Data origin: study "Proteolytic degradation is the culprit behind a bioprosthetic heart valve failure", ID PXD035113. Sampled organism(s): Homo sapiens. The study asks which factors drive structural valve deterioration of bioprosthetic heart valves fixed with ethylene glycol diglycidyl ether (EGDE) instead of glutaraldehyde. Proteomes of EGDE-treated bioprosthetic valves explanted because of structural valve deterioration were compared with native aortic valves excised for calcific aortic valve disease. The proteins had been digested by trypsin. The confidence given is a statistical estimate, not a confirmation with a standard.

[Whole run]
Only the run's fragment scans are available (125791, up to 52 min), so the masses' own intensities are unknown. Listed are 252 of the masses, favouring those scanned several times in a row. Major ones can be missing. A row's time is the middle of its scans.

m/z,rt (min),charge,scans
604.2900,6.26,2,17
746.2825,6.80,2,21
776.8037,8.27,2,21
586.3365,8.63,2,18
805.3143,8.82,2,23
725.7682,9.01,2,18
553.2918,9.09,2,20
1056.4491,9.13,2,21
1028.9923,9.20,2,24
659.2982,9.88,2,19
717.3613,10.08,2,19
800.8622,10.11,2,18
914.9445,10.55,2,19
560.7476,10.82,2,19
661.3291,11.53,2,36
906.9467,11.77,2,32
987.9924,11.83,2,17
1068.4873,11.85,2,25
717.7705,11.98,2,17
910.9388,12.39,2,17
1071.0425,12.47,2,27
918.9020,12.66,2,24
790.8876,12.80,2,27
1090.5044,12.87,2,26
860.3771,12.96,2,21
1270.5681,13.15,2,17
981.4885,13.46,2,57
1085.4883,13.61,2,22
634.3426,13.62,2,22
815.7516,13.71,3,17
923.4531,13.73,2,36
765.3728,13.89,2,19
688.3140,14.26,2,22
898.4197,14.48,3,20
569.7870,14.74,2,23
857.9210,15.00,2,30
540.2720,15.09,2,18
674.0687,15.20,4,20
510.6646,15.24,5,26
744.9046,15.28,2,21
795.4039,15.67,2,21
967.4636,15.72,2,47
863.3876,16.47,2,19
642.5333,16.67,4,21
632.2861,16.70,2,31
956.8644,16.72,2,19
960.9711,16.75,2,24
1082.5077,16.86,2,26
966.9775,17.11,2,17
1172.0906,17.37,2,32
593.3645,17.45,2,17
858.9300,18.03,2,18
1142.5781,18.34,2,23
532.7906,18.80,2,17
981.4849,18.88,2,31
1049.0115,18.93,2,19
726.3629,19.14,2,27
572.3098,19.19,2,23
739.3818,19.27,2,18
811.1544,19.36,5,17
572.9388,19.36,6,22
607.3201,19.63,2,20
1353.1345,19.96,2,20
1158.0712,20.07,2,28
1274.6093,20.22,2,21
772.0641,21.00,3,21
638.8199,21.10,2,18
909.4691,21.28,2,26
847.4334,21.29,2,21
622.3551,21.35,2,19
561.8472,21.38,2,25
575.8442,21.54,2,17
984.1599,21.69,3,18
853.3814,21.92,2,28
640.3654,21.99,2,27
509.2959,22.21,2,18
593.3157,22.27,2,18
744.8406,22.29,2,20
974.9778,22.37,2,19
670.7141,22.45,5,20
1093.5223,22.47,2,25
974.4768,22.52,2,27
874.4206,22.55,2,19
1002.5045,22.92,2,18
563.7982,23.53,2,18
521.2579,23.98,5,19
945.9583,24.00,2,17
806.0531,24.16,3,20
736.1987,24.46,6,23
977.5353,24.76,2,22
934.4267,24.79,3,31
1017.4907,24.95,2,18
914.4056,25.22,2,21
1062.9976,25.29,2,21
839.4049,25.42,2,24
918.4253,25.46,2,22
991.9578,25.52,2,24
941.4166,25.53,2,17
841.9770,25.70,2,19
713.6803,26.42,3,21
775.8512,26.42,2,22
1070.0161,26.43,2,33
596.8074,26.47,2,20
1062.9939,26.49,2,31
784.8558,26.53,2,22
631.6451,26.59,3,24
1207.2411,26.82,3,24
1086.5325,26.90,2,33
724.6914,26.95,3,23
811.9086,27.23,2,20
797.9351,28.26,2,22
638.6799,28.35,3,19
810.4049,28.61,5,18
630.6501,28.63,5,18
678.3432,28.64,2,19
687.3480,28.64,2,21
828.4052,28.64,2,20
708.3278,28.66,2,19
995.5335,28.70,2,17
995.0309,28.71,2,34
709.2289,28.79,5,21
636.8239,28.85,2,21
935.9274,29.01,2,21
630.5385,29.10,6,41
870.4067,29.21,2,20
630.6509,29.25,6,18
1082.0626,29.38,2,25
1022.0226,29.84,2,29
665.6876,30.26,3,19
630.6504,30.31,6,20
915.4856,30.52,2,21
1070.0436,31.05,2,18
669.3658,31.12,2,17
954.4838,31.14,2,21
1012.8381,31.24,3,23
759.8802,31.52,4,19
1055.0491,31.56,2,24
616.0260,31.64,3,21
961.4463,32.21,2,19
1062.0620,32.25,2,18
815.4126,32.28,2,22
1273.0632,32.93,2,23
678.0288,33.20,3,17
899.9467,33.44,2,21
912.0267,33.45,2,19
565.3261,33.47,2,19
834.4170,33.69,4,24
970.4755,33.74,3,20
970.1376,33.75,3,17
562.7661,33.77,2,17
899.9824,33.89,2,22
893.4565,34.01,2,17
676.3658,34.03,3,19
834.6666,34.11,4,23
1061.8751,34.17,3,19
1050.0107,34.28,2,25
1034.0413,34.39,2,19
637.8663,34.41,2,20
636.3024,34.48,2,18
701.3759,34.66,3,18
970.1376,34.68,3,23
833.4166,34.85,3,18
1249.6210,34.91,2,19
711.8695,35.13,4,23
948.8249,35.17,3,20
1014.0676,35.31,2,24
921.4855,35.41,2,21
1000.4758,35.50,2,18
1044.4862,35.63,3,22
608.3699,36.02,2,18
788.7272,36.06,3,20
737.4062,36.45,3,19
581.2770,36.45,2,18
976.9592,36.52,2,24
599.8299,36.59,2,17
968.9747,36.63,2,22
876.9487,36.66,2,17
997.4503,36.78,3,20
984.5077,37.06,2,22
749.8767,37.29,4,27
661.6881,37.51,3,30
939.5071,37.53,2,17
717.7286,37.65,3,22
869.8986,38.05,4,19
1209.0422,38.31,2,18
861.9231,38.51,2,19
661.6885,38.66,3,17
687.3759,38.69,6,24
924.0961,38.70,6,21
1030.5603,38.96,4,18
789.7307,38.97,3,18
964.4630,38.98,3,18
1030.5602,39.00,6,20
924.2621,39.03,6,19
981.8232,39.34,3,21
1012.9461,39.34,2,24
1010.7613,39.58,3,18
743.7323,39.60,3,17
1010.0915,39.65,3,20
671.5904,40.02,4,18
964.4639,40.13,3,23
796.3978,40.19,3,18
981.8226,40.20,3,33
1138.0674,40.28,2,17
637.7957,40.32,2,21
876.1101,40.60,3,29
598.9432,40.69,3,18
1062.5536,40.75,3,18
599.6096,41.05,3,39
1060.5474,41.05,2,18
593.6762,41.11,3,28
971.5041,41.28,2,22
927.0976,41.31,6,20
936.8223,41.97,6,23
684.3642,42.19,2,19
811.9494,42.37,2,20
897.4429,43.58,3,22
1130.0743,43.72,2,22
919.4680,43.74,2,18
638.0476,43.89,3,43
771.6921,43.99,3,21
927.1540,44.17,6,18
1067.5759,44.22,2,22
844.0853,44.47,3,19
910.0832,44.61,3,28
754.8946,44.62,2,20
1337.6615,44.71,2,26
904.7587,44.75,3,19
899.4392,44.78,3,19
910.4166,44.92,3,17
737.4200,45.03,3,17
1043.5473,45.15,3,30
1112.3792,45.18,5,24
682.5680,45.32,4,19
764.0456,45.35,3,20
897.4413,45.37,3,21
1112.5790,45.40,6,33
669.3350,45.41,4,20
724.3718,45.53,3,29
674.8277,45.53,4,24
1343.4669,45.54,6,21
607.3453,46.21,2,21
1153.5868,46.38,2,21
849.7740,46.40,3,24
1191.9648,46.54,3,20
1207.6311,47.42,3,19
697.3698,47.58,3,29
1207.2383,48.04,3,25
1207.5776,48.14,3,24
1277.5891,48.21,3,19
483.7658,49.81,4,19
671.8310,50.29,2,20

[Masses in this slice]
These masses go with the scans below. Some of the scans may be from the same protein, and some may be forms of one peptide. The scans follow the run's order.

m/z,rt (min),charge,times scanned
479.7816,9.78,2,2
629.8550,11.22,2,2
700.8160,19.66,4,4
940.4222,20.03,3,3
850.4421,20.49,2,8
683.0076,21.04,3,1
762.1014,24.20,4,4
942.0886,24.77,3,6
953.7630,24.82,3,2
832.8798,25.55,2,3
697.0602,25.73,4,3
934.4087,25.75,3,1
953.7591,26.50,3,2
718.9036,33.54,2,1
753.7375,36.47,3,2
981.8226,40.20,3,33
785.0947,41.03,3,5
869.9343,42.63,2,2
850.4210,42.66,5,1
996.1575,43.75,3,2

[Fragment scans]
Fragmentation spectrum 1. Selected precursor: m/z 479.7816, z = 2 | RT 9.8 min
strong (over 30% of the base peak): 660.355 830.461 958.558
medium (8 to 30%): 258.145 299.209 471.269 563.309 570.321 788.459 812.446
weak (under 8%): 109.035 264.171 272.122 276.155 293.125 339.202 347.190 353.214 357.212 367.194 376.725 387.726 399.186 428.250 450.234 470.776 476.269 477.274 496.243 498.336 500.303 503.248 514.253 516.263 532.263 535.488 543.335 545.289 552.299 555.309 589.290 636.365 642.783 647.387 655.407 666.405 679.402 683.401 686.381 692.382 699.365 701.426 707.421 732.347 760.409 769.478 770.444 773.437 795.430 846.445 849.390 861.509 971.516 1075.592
Suggested sequence: KGLPSSIEK (confidence 99%)
Fragment annotation: 258.145 is y2-H2O, 272.122 is internal PSS, 276.155 is y2, 299.209 is b3, 470.776 is precursor-H2O++, 471.269 is precursor-NH3++, 476.269 is y4, 514.253 is internal PSSIE, 545.289 is y5-H2O, 563.309 is y5, 570.321 is b6, 655.407 is a7, 660.355 is y6, 683.401 is b7, 773.437 is y7, 795.430 is b8-NH3, 812.446 is b8, 830.461 is y8, 958.558 is precursor

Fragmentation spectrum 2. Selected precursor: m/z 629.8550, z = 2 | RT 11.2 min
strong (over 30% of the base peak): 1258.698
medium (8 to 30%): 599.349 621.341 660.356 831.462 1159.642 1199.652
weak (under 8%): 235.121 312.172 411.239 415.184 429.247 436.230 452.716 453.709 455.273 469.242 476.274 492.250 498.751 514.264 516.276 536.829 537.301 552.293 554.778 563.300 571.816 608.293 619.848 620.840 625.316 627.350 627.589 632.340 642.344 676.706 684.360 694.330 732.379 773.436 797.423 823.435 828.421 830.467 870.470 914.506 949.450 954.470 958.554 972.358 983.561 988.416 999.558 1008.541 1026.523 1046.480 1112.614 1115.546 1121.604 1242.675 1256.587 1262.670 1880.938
Compared with scan 1, this peptide measures about 300.15 Da heavier. The peaks in common include scan 1's y4, y5, y6, y7 and y8. Shifted by that mass: that scan's b3 to 599.349 (b6 here), b6 to 870.470 (b9 here), b7 to 983.561 (b10 here), b8 to 1112.614 (b11 here).
Suggested sequence: VSNKGLPSSIEK (confidence 99%)
Fragment annotation: 411.239 is b4-H2O, 429.247 is b4, 469.242 is b5-NH3, 476.274 is y4, 563.300 is y5, 571.816 is y11-NH3++, 599.349 is b6, 620.840 is precursor-H2O++, 621.341 is precursor-NH3++, 642.344 is y6-H2O, 660.356 is y6, 773.436 is y7, 830.467 is y8, 870.470 is b9, 958.554 is y9, 983.561 is b10, 1112.614 is b11, 1159.642 is y11, 1258.698 is precursor

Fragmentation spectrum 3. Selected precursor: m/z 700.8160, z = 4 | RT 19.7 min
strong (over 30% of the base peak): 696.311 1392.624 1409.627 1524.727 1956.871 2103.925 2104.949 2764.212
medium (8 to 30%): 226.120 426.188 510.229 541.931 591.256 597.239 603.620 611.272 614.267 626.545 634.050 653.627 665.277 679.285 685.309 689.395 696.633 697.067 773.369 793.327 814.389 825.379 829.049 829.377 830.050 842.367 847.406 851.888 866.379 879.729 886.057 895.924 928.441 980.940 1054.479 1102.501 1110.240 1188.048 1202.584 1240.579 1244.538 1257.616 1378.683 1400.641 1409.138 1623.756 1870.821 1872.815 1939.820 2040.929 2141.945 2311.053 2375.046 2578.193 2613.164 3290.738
Suggested sequence: unassigned

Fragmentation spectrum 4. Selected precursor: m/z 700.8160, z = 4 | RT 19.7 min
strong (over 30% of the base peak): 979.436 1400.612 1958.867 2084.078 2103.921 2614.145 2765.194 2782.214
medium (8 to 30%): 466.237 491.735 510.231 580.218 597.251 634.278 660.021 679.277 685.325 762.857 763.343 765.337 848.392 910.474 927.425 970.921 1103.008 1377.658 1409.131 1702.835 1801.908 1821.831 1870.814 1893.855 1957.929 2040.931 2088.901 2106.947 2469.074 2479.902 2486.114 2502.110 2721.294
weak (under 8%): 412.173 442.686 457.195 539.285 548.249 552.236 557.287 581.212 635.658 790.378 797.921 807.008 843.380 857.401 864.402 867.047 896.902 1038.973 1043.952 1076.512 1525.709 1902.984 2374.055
Suggested sequence: WQE[Dehydrated]GNVFSC[Carbamidomethyl]SVM[Oxidation]HEALHNHYTQK (confidence 35%); else another sequence or form (confidence 65%)
Fragment annotation: 539.285 is y4, 580.218 is b5-NH3, 597.251 is b5, 679.277 is b6-NH3, 762.857 is y12++, 790.378 is y6, 843.380 is b7, 927.425 is y7, 970.921 is y16-NH3++, 979.436 is y16++, 1043.952 is y17-H2O++, 1377.658 is y11, 1870.814 is y15, 1893.855 is y16-CH4SO, 2040.931 is y17-CH4SO, 2469.074 is y21-NH3, 2486.114 is y21, 2614.145 is y22

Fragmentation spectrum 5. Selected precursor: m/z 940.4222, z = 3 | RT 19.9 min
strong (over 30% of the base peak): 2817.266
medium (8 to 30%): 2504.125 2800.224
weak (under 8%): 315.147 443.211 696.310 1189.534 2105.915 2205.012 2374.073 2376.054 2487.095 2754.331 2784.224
Suggested sequence: WQEGNVFSC[Carbamidomethyl]SVM[Oxidation]HEALHNHYTQK as its M+1 isotope (confidence 50%); else WQEGNVFSC[Carbamidomethyl]SVM[Oxidation]HEALHN[Deamidated]HYTQK (confidence 5%); else another sequence or form (confidence 45%)
Either deamidation, or the instrument picked a heavier isotope.
Fragment annotation, taking the likeliest candidate: 315.147 is b2, 696.310 is b6-H2O, 2487.095 is y21-NH3, 2504.125 is y21

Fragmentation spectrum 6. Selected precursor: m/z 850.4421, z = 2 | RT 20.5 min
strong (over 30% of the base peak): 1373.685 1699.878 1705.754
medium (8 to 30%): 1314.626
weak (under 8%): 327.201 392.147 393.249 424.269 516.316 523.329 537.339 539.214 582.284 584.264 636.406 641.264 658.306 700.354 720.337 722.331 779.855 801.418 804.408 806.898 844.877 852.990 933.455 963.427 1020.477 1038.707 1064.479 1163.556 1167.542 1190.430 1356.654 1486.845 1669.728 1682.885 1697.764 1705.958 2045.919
Suggested sequence: VNIPLVTNEEC[Carbamidomethyl]QKR (confidence 90%)
Fragment annotation: 327.201 is b3, 537.339 is b5, 582.284 is y9++, 636.406 is b6, 720.337 is y5, 963.427 is y7, 1064.479 is y8, 1163.556 is y9, 1356.654 is y11-NH3, 1373.685 is y11, 1699.878 is precursor

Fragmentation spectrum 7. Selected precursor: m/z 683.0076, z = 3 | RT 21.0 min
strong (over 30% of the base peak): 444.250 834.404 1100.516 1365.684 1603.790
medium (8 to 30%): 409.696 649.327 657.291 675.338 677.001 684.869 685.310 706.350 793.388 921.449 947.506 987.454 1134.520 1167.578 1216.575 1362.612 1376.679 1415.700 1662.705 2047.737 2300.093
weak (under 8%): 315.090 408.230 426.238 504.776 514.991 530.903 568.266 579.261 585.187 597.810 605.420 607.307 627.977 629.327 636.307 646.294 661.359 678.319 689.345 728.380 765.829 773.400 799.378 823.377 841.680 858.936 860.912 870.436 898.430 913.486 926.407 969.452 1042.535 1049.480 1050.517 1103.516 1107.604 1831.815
Suggested sequence: SDKLPEEMGLLQGSSGDKR (confidence 99%)
Fragment annotation: 426.238 is b4-H2O, 444.250 is b4, 607.307 is b11++, 649.327 is y6, 657.291 is internal PEEMGL, 677.001 is precursor-H2O+++, 689.345 is y13++, 706.350 is y7, 793.388 is y15-H2O++, 799.378 is b7, 834.404 is y8, 858.936 is y16++, 947.506 is y9, 969.452 is b9-H2O, 987.454 is b9, 1100.516 is b10, 1603.790 is y15

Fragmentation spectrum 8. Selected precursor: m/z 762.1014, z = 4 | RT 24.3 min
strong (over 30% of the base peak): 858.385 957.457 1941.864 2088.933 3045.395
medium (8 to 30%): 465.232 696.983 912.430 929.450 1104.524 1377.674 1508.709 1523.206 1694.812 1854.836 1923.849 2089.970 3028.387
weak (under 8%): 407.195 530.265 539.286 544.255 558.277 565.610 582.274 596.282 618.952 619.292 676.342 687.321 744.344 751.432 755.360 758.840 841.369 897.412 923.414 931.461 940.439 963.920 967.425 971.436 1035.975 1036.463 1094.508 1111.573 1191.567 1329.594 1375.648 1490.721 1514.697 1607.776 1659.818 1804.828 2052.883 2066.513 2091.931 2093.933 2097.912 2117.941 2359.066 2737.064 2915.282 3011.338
Suggested sequence: SRWQEGNVFSC[Carbamidomethyl]SVMHEALHNHYTQK (confidence 99%)
Fragment annotation: 539.286 is y4, 544.255 is b9-NH3++, 558.277 is b4, 565.610 is y14+++, 596.282 is b10++, 618.952 is y15+++, 619.292 is y15+++ 13C, 676.342 is y5, 687.321 is b5, 696.983 is y17+++, 744.344 is b6, 841.369 is b7-NH3, 858.385 is b7, 940.439 is b8-NH3, 957.457 is b8, 971.436 is y16++, 1035.975 is y17-H2O++, 1036.463 is y17-NH3++, 1094.508 is y18++, 1104.524 is b9, 1111.573 is y9, 1191.567 is b10, 1377.674 is y11, 1508.709 is y12, 1523.206 is precursor++, 1607.776 is y13, 1694.812 is y14, 1854.836 is y15, 1923.849 is y16-H2O, 1941.864 is y16, 2088.933 is y17, 2359.066 is y20, 3045.395 is precursor

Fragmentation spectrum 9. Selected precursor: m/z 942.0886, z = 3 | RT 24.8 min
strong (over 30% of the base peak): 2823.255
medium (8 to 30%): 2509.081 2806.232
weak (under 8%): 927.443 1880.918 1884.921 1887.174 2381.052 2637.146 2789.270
Suggested sequence: WQEGNVFSC[Carbamidomethyl]SVMHEALHNHYTQK with a sodium ion in place of a proton (+21.982 Da); the site is not settled (confidence 40%); else another sequence or form (confidence 60%)
Fragment annotation: 927.443 is y7

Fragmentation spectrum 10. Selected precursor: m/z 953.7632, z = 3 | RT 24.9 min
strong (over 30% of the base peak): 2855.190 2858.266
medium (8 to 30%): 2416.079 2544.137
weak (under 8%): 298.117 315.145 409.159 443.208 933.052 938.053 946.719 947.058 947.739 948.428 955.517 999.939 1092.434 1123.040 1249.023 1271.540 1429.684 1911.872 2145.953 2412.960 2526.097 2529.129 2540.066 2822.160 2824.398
Suggested sequence: WQEGNVFSC[Carbamidomethyl]SVMHEALH[Carbamidomethyl]NHYTQK (confidence 10%); else WQEGNVFSC[Carbamidomethyl]SVMHEALHNH[Carbamidomethyl]YTQK (confidence 10%); else WQEGNVFSC[Carbamidomethyl]SVMH[Carbamidomethyl]EALHNHYTQK (confidence 10%); else WQEGNVFSC[Carbamidomethyl]SVMHE[Carbamidomethyl]ALHNHYTQK (confidence 5%); else another sequence or form (confidence 65%)
Same sequence; the site is what is uncertain.
Fragment annotation, taking the likeliest candidate: 298.117 is b2-NH3, 315.145 is b2, 948.428 is b8, 999.939 is y16++, 1911.872 is y15, 2145.953 is y17, 2416.079 is y20

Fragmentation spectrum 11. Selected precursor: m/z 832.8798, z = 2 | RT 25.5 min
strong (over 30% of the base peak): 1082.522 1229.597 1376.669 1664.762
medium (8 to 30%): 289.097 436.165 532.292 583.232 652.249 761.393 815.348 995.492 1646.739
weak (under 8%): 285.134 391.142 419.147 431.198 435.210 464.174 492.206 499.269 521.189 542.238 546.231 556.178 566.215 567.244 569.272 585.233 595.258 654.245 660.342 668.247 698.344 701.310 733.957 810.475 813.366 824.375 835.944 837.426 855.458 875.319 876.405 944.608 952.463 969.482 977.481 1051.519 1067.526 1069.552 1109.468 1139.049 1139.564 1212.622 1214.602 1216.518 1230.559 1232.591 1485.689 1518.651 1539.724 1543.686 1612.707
Suggested sequence: C[Carbamidomethyl]QFFSYATQTFHK (confidence 99%)
Fragment annotation: 285.134 is internal FH, 289.097 is b2, 436.165 is b3, 532.292 is y4, 566.215 is b4-NH3, 583.232 is b4, 652.249 is b5-H2O, 660.342 is y5, 761.393 is y6, 824.375 is precursor-NH3++, 977.481 is y8-H2O, 995.492 is y8, 1082.522 is y9, 1216.518 is b10-H2O, 1229.597 is y10, 1376.669 is y11, 1518.651 is b12, 1664.762 is precursor

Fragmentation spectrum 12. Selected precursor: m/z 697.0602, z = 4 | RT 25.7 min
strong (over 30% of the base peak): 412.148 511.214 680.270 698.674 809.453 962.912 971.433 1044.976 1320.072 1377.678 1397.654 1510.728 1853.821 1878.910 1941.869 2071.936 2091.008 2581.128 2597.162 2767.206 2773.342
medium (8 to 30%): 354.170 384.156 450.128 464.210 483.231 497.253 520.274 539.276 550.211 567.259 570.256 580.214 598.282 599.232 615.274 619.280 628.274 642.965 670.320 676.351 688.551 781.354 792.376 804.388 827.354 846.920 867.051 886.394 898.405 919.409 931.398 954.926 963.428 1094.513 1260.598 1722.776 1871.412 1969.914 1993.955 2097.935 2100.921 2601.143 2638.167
Suggested sequence: WQEGN[Ammonia-loss]VFSC[Carbamidomethyl]SVMHEALHNHYTQK (confidence 50%); else WQ[Ammonia-loss]EGNVFSC[Carbamidomethyl]SVMHEALHNHYTQK (confidence 20%); else another sequence or form (confidence 30%)
Same sequence; the site is what is uncertain.
Fragment annotation, taking the likeliest candidate: 412.148 is internal QEGN[Ammonia-loss], 539.276 is y4, 580.214 is b5-H2O, 676.351 is y5, 680.270 is b6-NH3, 781.354 is y20+++, 804.388 is y13++, 867.051 is y22+++, 919.409 is y15-NH3++, 931.398 is b8, 962.912 is y16-NH3++, 971.433 is y16++, 1044.976 is y17++, 1094.513 is y18++, 1320.072 is b22++, 1377.678 is y11, 1941.869 is y16, 2071.936 is y17-NH3, 2581.128 is y22-H2O

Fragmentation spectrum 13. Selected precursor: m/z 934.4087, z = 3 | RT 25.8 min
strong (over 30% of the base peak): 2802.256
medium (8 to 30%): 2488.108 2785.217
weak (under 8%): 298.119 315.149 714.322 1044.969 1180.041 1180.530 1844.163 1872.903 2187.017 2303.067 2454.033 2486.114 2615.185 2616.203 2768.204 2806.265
Suggested sequence: unassigned

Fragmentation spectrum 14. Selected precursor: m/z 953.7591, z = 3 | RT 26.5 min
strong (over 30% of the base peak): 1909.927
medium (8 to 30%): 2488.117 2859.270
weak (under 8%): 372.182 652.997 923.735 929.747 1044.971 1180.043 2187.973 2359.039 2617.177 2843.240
Suggested sequence: [Carbamidomethyl]-WQEGNVFSC[Carbamidomethyl]SVMHEALHNHYTQK (confidence 35%); else another sequence or form (confidence 65%)
Fragment annotation: 1044.971 is y17++, 1180.043 is y20++, 2187.973 is y18, 2359.039 is y20, 2488.117 is y21, 2859.270 is precursor

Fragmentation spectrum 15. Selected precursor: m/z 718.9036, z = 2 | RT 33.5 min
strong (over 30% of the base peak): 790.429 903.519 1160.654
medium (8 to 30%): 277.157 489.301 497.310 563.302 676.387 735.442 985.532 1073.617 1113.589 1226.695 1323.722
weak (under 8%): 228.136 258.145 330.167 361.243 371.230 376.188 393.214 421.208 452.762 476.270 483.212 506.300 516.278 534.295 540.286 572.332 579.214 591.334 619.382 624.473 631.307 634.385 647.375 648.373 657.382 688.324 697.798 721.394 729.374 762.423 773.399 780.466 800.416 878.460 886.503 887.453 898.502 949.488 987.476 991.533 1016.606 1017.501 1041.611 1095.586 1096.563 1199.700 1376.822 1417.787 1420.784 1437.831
Suggested sequence: IYSGILNLSDITK (confidence 99%)
Fragment annotation: 228.136 is internal LN, 258.145 is internal SGI, 277.157 is b2, 330.167 is internal DIT, 361.243 is y3, 371.230 is internal SGIL, 393.214 is a4, 421.208 is b4, 476.270 is y4, 506.300 is a5, 516.278 is b5-H2O, 534.295 is b5, 563.302 is y5, 619.382 is a6, 647.375 is b6, 676.387 is y6, 773.399 is y7-NH3, 790.429 is y7, 903.519 is y8, 1016.606 is y9, 1073.617 is y10, 1160.654 is y11, 1323.722 is y12

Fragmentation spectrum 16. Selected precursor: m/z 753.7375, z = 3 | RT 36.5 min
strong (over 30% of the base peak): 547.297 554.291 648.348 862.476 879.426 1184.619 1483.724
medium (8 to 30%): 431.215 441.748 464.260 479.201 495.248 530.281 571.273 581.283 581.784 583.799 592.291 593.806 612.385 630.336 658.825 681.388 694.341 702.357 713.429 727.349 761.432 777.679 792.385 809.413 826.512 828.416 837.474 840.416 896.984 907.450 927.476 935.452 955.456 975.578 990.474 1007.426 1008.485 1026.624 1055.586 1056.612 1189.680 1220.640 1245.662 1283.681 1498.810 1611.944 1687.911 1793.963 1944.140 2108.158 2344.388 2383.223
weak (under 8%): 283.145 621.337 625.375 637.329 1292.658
Suggested sequence: TEC[Carbamidomethyl]IKPVVQEVLTITPFQR as its M+1 isotope (confidence 80%); else TEC[Carbamidomethyl]IKPVVQ[Deamidated]EVLTITPFQR (confidence 10%)
Either deamidation, or the instrument picked a heavier isotope.
Fragment annotation, taking the likeliest candidate: 464.260 is b8++, 530.281 is y4-NH3, 547.297 is y4, 583.799 is b10-H2O++, 630.336 is y5-H2O, 648.348 is y5, 761.432 is y6, 828.416 is b7, 862.476 is y7, 975.578 is y8, 1056.612 is y9-H2O, 1184.619 is b10, 1283.681 is b11

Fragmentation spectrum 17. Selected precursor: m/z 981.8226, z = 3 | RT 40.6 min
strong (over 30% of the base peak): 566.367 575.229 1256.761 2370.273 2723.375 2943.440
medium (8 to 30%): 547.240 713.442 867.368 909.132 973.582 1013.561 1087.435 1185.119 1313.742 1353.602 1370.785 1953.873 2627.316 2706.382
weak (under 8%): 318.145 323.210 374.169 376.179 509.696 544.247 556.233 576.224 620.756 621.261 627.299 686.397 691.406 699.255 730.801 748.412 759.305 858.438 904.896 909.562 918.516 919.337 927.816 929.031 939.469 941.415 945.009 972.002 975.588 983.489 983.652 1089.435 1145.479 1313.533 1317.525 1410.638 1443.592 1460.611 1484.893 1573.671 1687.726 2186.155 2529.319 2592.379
Suggested sequence: YGPPC[Carbamidomethyl]PSC[Carbamidomethyl]PAPEFLGGPSVFLFPPKPK (confidence 99%)
Fragment annotation: 318.145 is b3, 323.210 is internal PPK, 374.169 is internal PEF, 566.367 is y5, 575.229 is b5, 699.255 is internal PPC[Carbamidomethyl]PSC[Carbamidomethyl], 713.442 is y6, 759.305 is b7, 919.337 is b8, 929.031 is y17++, 973.582 is y8, 1087.435 is b10, 1185.119 is y22++, 1256.761 is y11, 1313.533 is b12, 1313.742 is y12, 1370.785 is y13, 1460.611 is b13, 1573.671 is b14, 1687.726 is b16, 2706.382 is y25-NH3, 2723.375 is y25

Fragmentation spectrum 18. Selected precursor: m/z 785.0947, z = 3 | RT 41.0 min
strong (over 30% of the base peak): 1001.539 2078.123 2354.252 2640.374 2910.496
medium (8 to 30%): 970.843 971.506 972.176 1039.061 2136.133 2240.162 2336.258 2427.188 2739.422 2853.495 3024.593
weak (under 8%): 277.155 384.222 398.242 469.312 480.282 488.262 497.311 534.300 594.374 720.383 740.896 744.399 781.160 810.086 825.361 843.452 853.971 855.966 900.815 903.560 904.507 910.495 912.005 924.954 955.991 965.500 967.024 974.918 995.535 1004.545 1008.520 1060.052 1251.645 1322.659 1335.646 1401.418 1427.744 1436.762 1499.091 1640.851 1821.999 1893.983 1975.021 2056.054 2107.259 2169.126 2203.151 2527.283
Against scan 15, the neutral mass is about 916.47 Da heavier. Recurring here: that scan's b2 and b5. Shifted by that mass: scan 15's y12 to 2240.162 (y20 here).
Suggested sequence: IYSGILNLSDITKDTPFSQIK (confidence 90%)
Fragment annotation: 277.155 is b2, 534.300 is b5, 744.399 is b7-NH3, 910.495 is y16++, 967.024 is y17++, 995.535 is y18++, 1039.061 is y19++, 2240.162 is y20
Probably co-isolated: LLGNVLVC[Carbamidomethyl]VLAHHFGKEFTPPVQAAYQK, 4+, precursor 784.92. Ions: 398.242 is b4, 497.311 is b5, 1001.539 is y9, 2136.133 is b19, 2169.126 is y19, 2527.283 is y22, 2640.374 is y23, 2853.495 is y25, 2910.496 is y26

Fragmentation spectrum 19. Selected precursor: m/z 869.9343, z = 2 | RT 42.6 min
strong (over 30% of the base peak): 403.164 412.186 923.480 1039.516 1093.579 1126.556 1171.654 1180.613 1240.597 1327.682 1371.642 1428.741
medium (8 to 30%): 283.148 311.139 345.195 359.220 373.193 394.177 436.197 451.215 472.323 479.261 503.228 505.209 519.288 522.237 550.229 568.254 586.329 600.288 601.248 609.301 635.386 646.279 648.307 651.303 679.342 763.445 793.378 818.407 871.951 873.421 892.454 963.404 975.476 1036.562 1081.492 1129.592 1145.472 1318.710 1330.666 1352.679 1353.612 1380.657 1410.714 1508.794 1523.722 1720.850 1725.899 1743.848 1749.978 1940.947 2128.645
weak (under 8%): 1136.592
Suggested sequence: YFTFSGIC[Carbamidomethyl]QYLLAR (confidence 99%)
Fragment annotation: 311.139 is b2, 394.177 is b3-H2O, 412.186 is b3, 472.323 is y4, 635.386 is y5, 763.445 is y6, 923.480 is y7, 1036.562 is y8, 1093.579 is y9, 1180.613 is y10, 1327.682 is y11, 1410.714 is y12-H2O, 1428.741 is y12

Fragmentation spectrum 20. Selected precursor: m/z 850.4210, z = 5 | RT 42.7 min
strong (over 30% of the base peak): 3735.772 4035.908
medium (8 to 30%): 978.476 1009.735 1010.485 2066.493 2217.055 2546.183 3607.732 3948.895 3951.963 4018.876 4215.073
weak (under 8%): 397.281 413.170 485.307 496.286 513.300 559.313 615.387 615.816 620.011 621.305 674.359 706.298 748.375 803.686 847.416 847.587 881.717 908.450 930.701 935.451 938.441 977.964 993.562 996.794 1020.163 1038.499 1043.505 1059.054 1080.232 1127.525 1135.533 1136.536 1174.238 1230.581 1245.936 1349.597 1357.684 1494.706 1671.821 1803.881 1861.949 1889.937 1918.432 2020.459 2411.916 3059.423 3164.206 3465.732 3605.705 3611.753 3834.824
Suggested sequence: VLSNVESGFSLKPC[Carbamidomethyl]ALSEIGC[Carbamidomethyl]HMNIFQHLAFSDVDVAR (confidence 90%)
Fragment annotation: 485.307 is a5, 496.286 is b5-NH3, 513.300 is b5, 559.313 is y5, 674.359 is y6, 908.450 is y8, 1230.581 is b33+++, 1245.936 is y33+++, 1357.684 is y12, 1803.881 is y32++, 2066.493 is y37-NH3++, 2217.055 is y19, 2546.183 is y22, 3735.772 is y33, 3834.824 is y34, 3948.895 is y35, 4018.876 is y36-NH3, 4035.908 is y36

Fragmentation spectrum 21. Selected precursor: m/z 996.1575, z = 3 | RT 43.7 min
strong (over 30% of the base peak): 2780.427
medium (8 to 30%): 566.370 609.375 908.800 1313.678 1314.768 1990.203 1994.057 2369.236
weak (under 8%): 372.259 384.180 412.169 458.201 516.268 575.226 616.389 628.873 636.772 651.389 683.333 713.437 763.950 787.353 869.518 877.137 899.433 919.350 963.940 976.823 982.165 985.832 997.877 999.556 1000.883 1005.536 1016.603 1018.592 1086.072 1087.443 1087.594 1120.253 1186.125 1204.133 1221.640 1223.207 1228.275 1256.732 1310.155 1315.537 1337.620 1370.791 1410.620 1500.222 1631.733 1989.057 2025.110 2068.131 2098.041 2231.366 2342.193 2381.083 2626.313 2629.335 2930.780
Suggested sequence: unassigned

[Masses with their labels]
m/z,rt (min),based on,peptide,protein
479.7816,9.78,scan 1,KGLPSSIEK,IGHG4
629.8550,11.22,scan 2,VSNKGLPSSIEK,IGHG4
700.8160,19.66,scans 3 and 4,WQE[Dehydrated]GNVFSC[Carbamidomethyl]SVM[Oxidation]HEALHNHYTQK (only a guess),"IGHG4, if the peptide is right"
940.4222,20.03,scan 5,WQEGNVFSC[Carbamidomethyl]SVM[Oxidation]HEALHNHYTQK as its M+1 isotope (only a guess),"IGHG4, if the peptide is right"
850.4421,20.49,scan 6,VNIPLVTNEEC[Carbamidomethyl]QKR,KLKB1
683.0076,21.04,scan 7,SDKLPEEMGLLQGSSGDKR,MCAM
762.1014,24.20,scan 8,SRWQEGNVFSC[Carbamidomethyl]SVMHEALHNHYTQK,IGHG4
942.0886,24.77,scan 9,WQEGNVFSC[Carbamidomethyl]SVMHEALHNHYTQK + a sodium ion in place of a proton (+21.982 Da) (site open) (only a guess),"IGHG4, if the peptide is right"
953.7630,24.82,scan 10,WQEGNVFSC[Carbamidomethyl]SVMHEALH[Carbamidomethyl]NHYTQK (only a guess),"IGHG4, if the peptide is right"
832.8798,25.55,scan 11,C[Carbamidomethyl]QFFSYATQTFHK,KLKB1
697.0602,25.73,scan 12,WQEGN[Ammonia-loss]VFSC[Carbamidomethyl]SVMHEALHNHYTQK (only a guess),"IGHG4, if the peptide is right"
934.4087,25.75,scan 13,unknown,-
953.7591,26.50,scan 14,[Carbamidomethyl]-WQEGNVFSC[Carbamidomethyl]SVMHEALHNHYTQK (only a guess),"IGHG4, if the peptide is right"
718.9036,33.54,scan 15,IYSGILNLSDITK,KLKB1
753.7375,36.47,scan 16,TEC[Carbamidomethyl]IKPVVQEVLTITPFQR as its M+1 isotope (uncertain),C6
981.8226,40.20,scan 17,YGPPC[Carbamidomethyl]PSC[Carbamidomethyl]PAPEFLGGPSVFLFPPKPK,IGHG4
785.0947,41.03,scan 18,IYSGILNLSDITKDTPFSQIK,KLKB1
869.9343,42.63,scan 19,YFTFSGIC[Carbamidomethyl]QYLLAR,VWF
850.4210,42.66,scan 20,VLSNVESGFSLKPC[Carbamidomethyl]ALSEIGC[Carbamidomethyl]HMNIFQHLAFSDVDVAR,KLKB1
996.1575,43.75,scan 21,unknown,-

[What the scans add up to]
- Scans 1, 2, 8 and 17: 4 peptides of Immunoglobulin heavy constant gamma 4 (IGHG4, P01861). These scans cover residues 102-128, 203-214 and 295-319 of its 396 residues. Scans 4, 5, 9, 10, 12 and 14 may belong here too.
- Scans 6, 11, 15, 18 and 20: 5 peptides of Plasma kallikrein (KLKB1, P03952). These scans cover residues 147-159, 181-218, 447-467 and 538-551 of its 638 residues.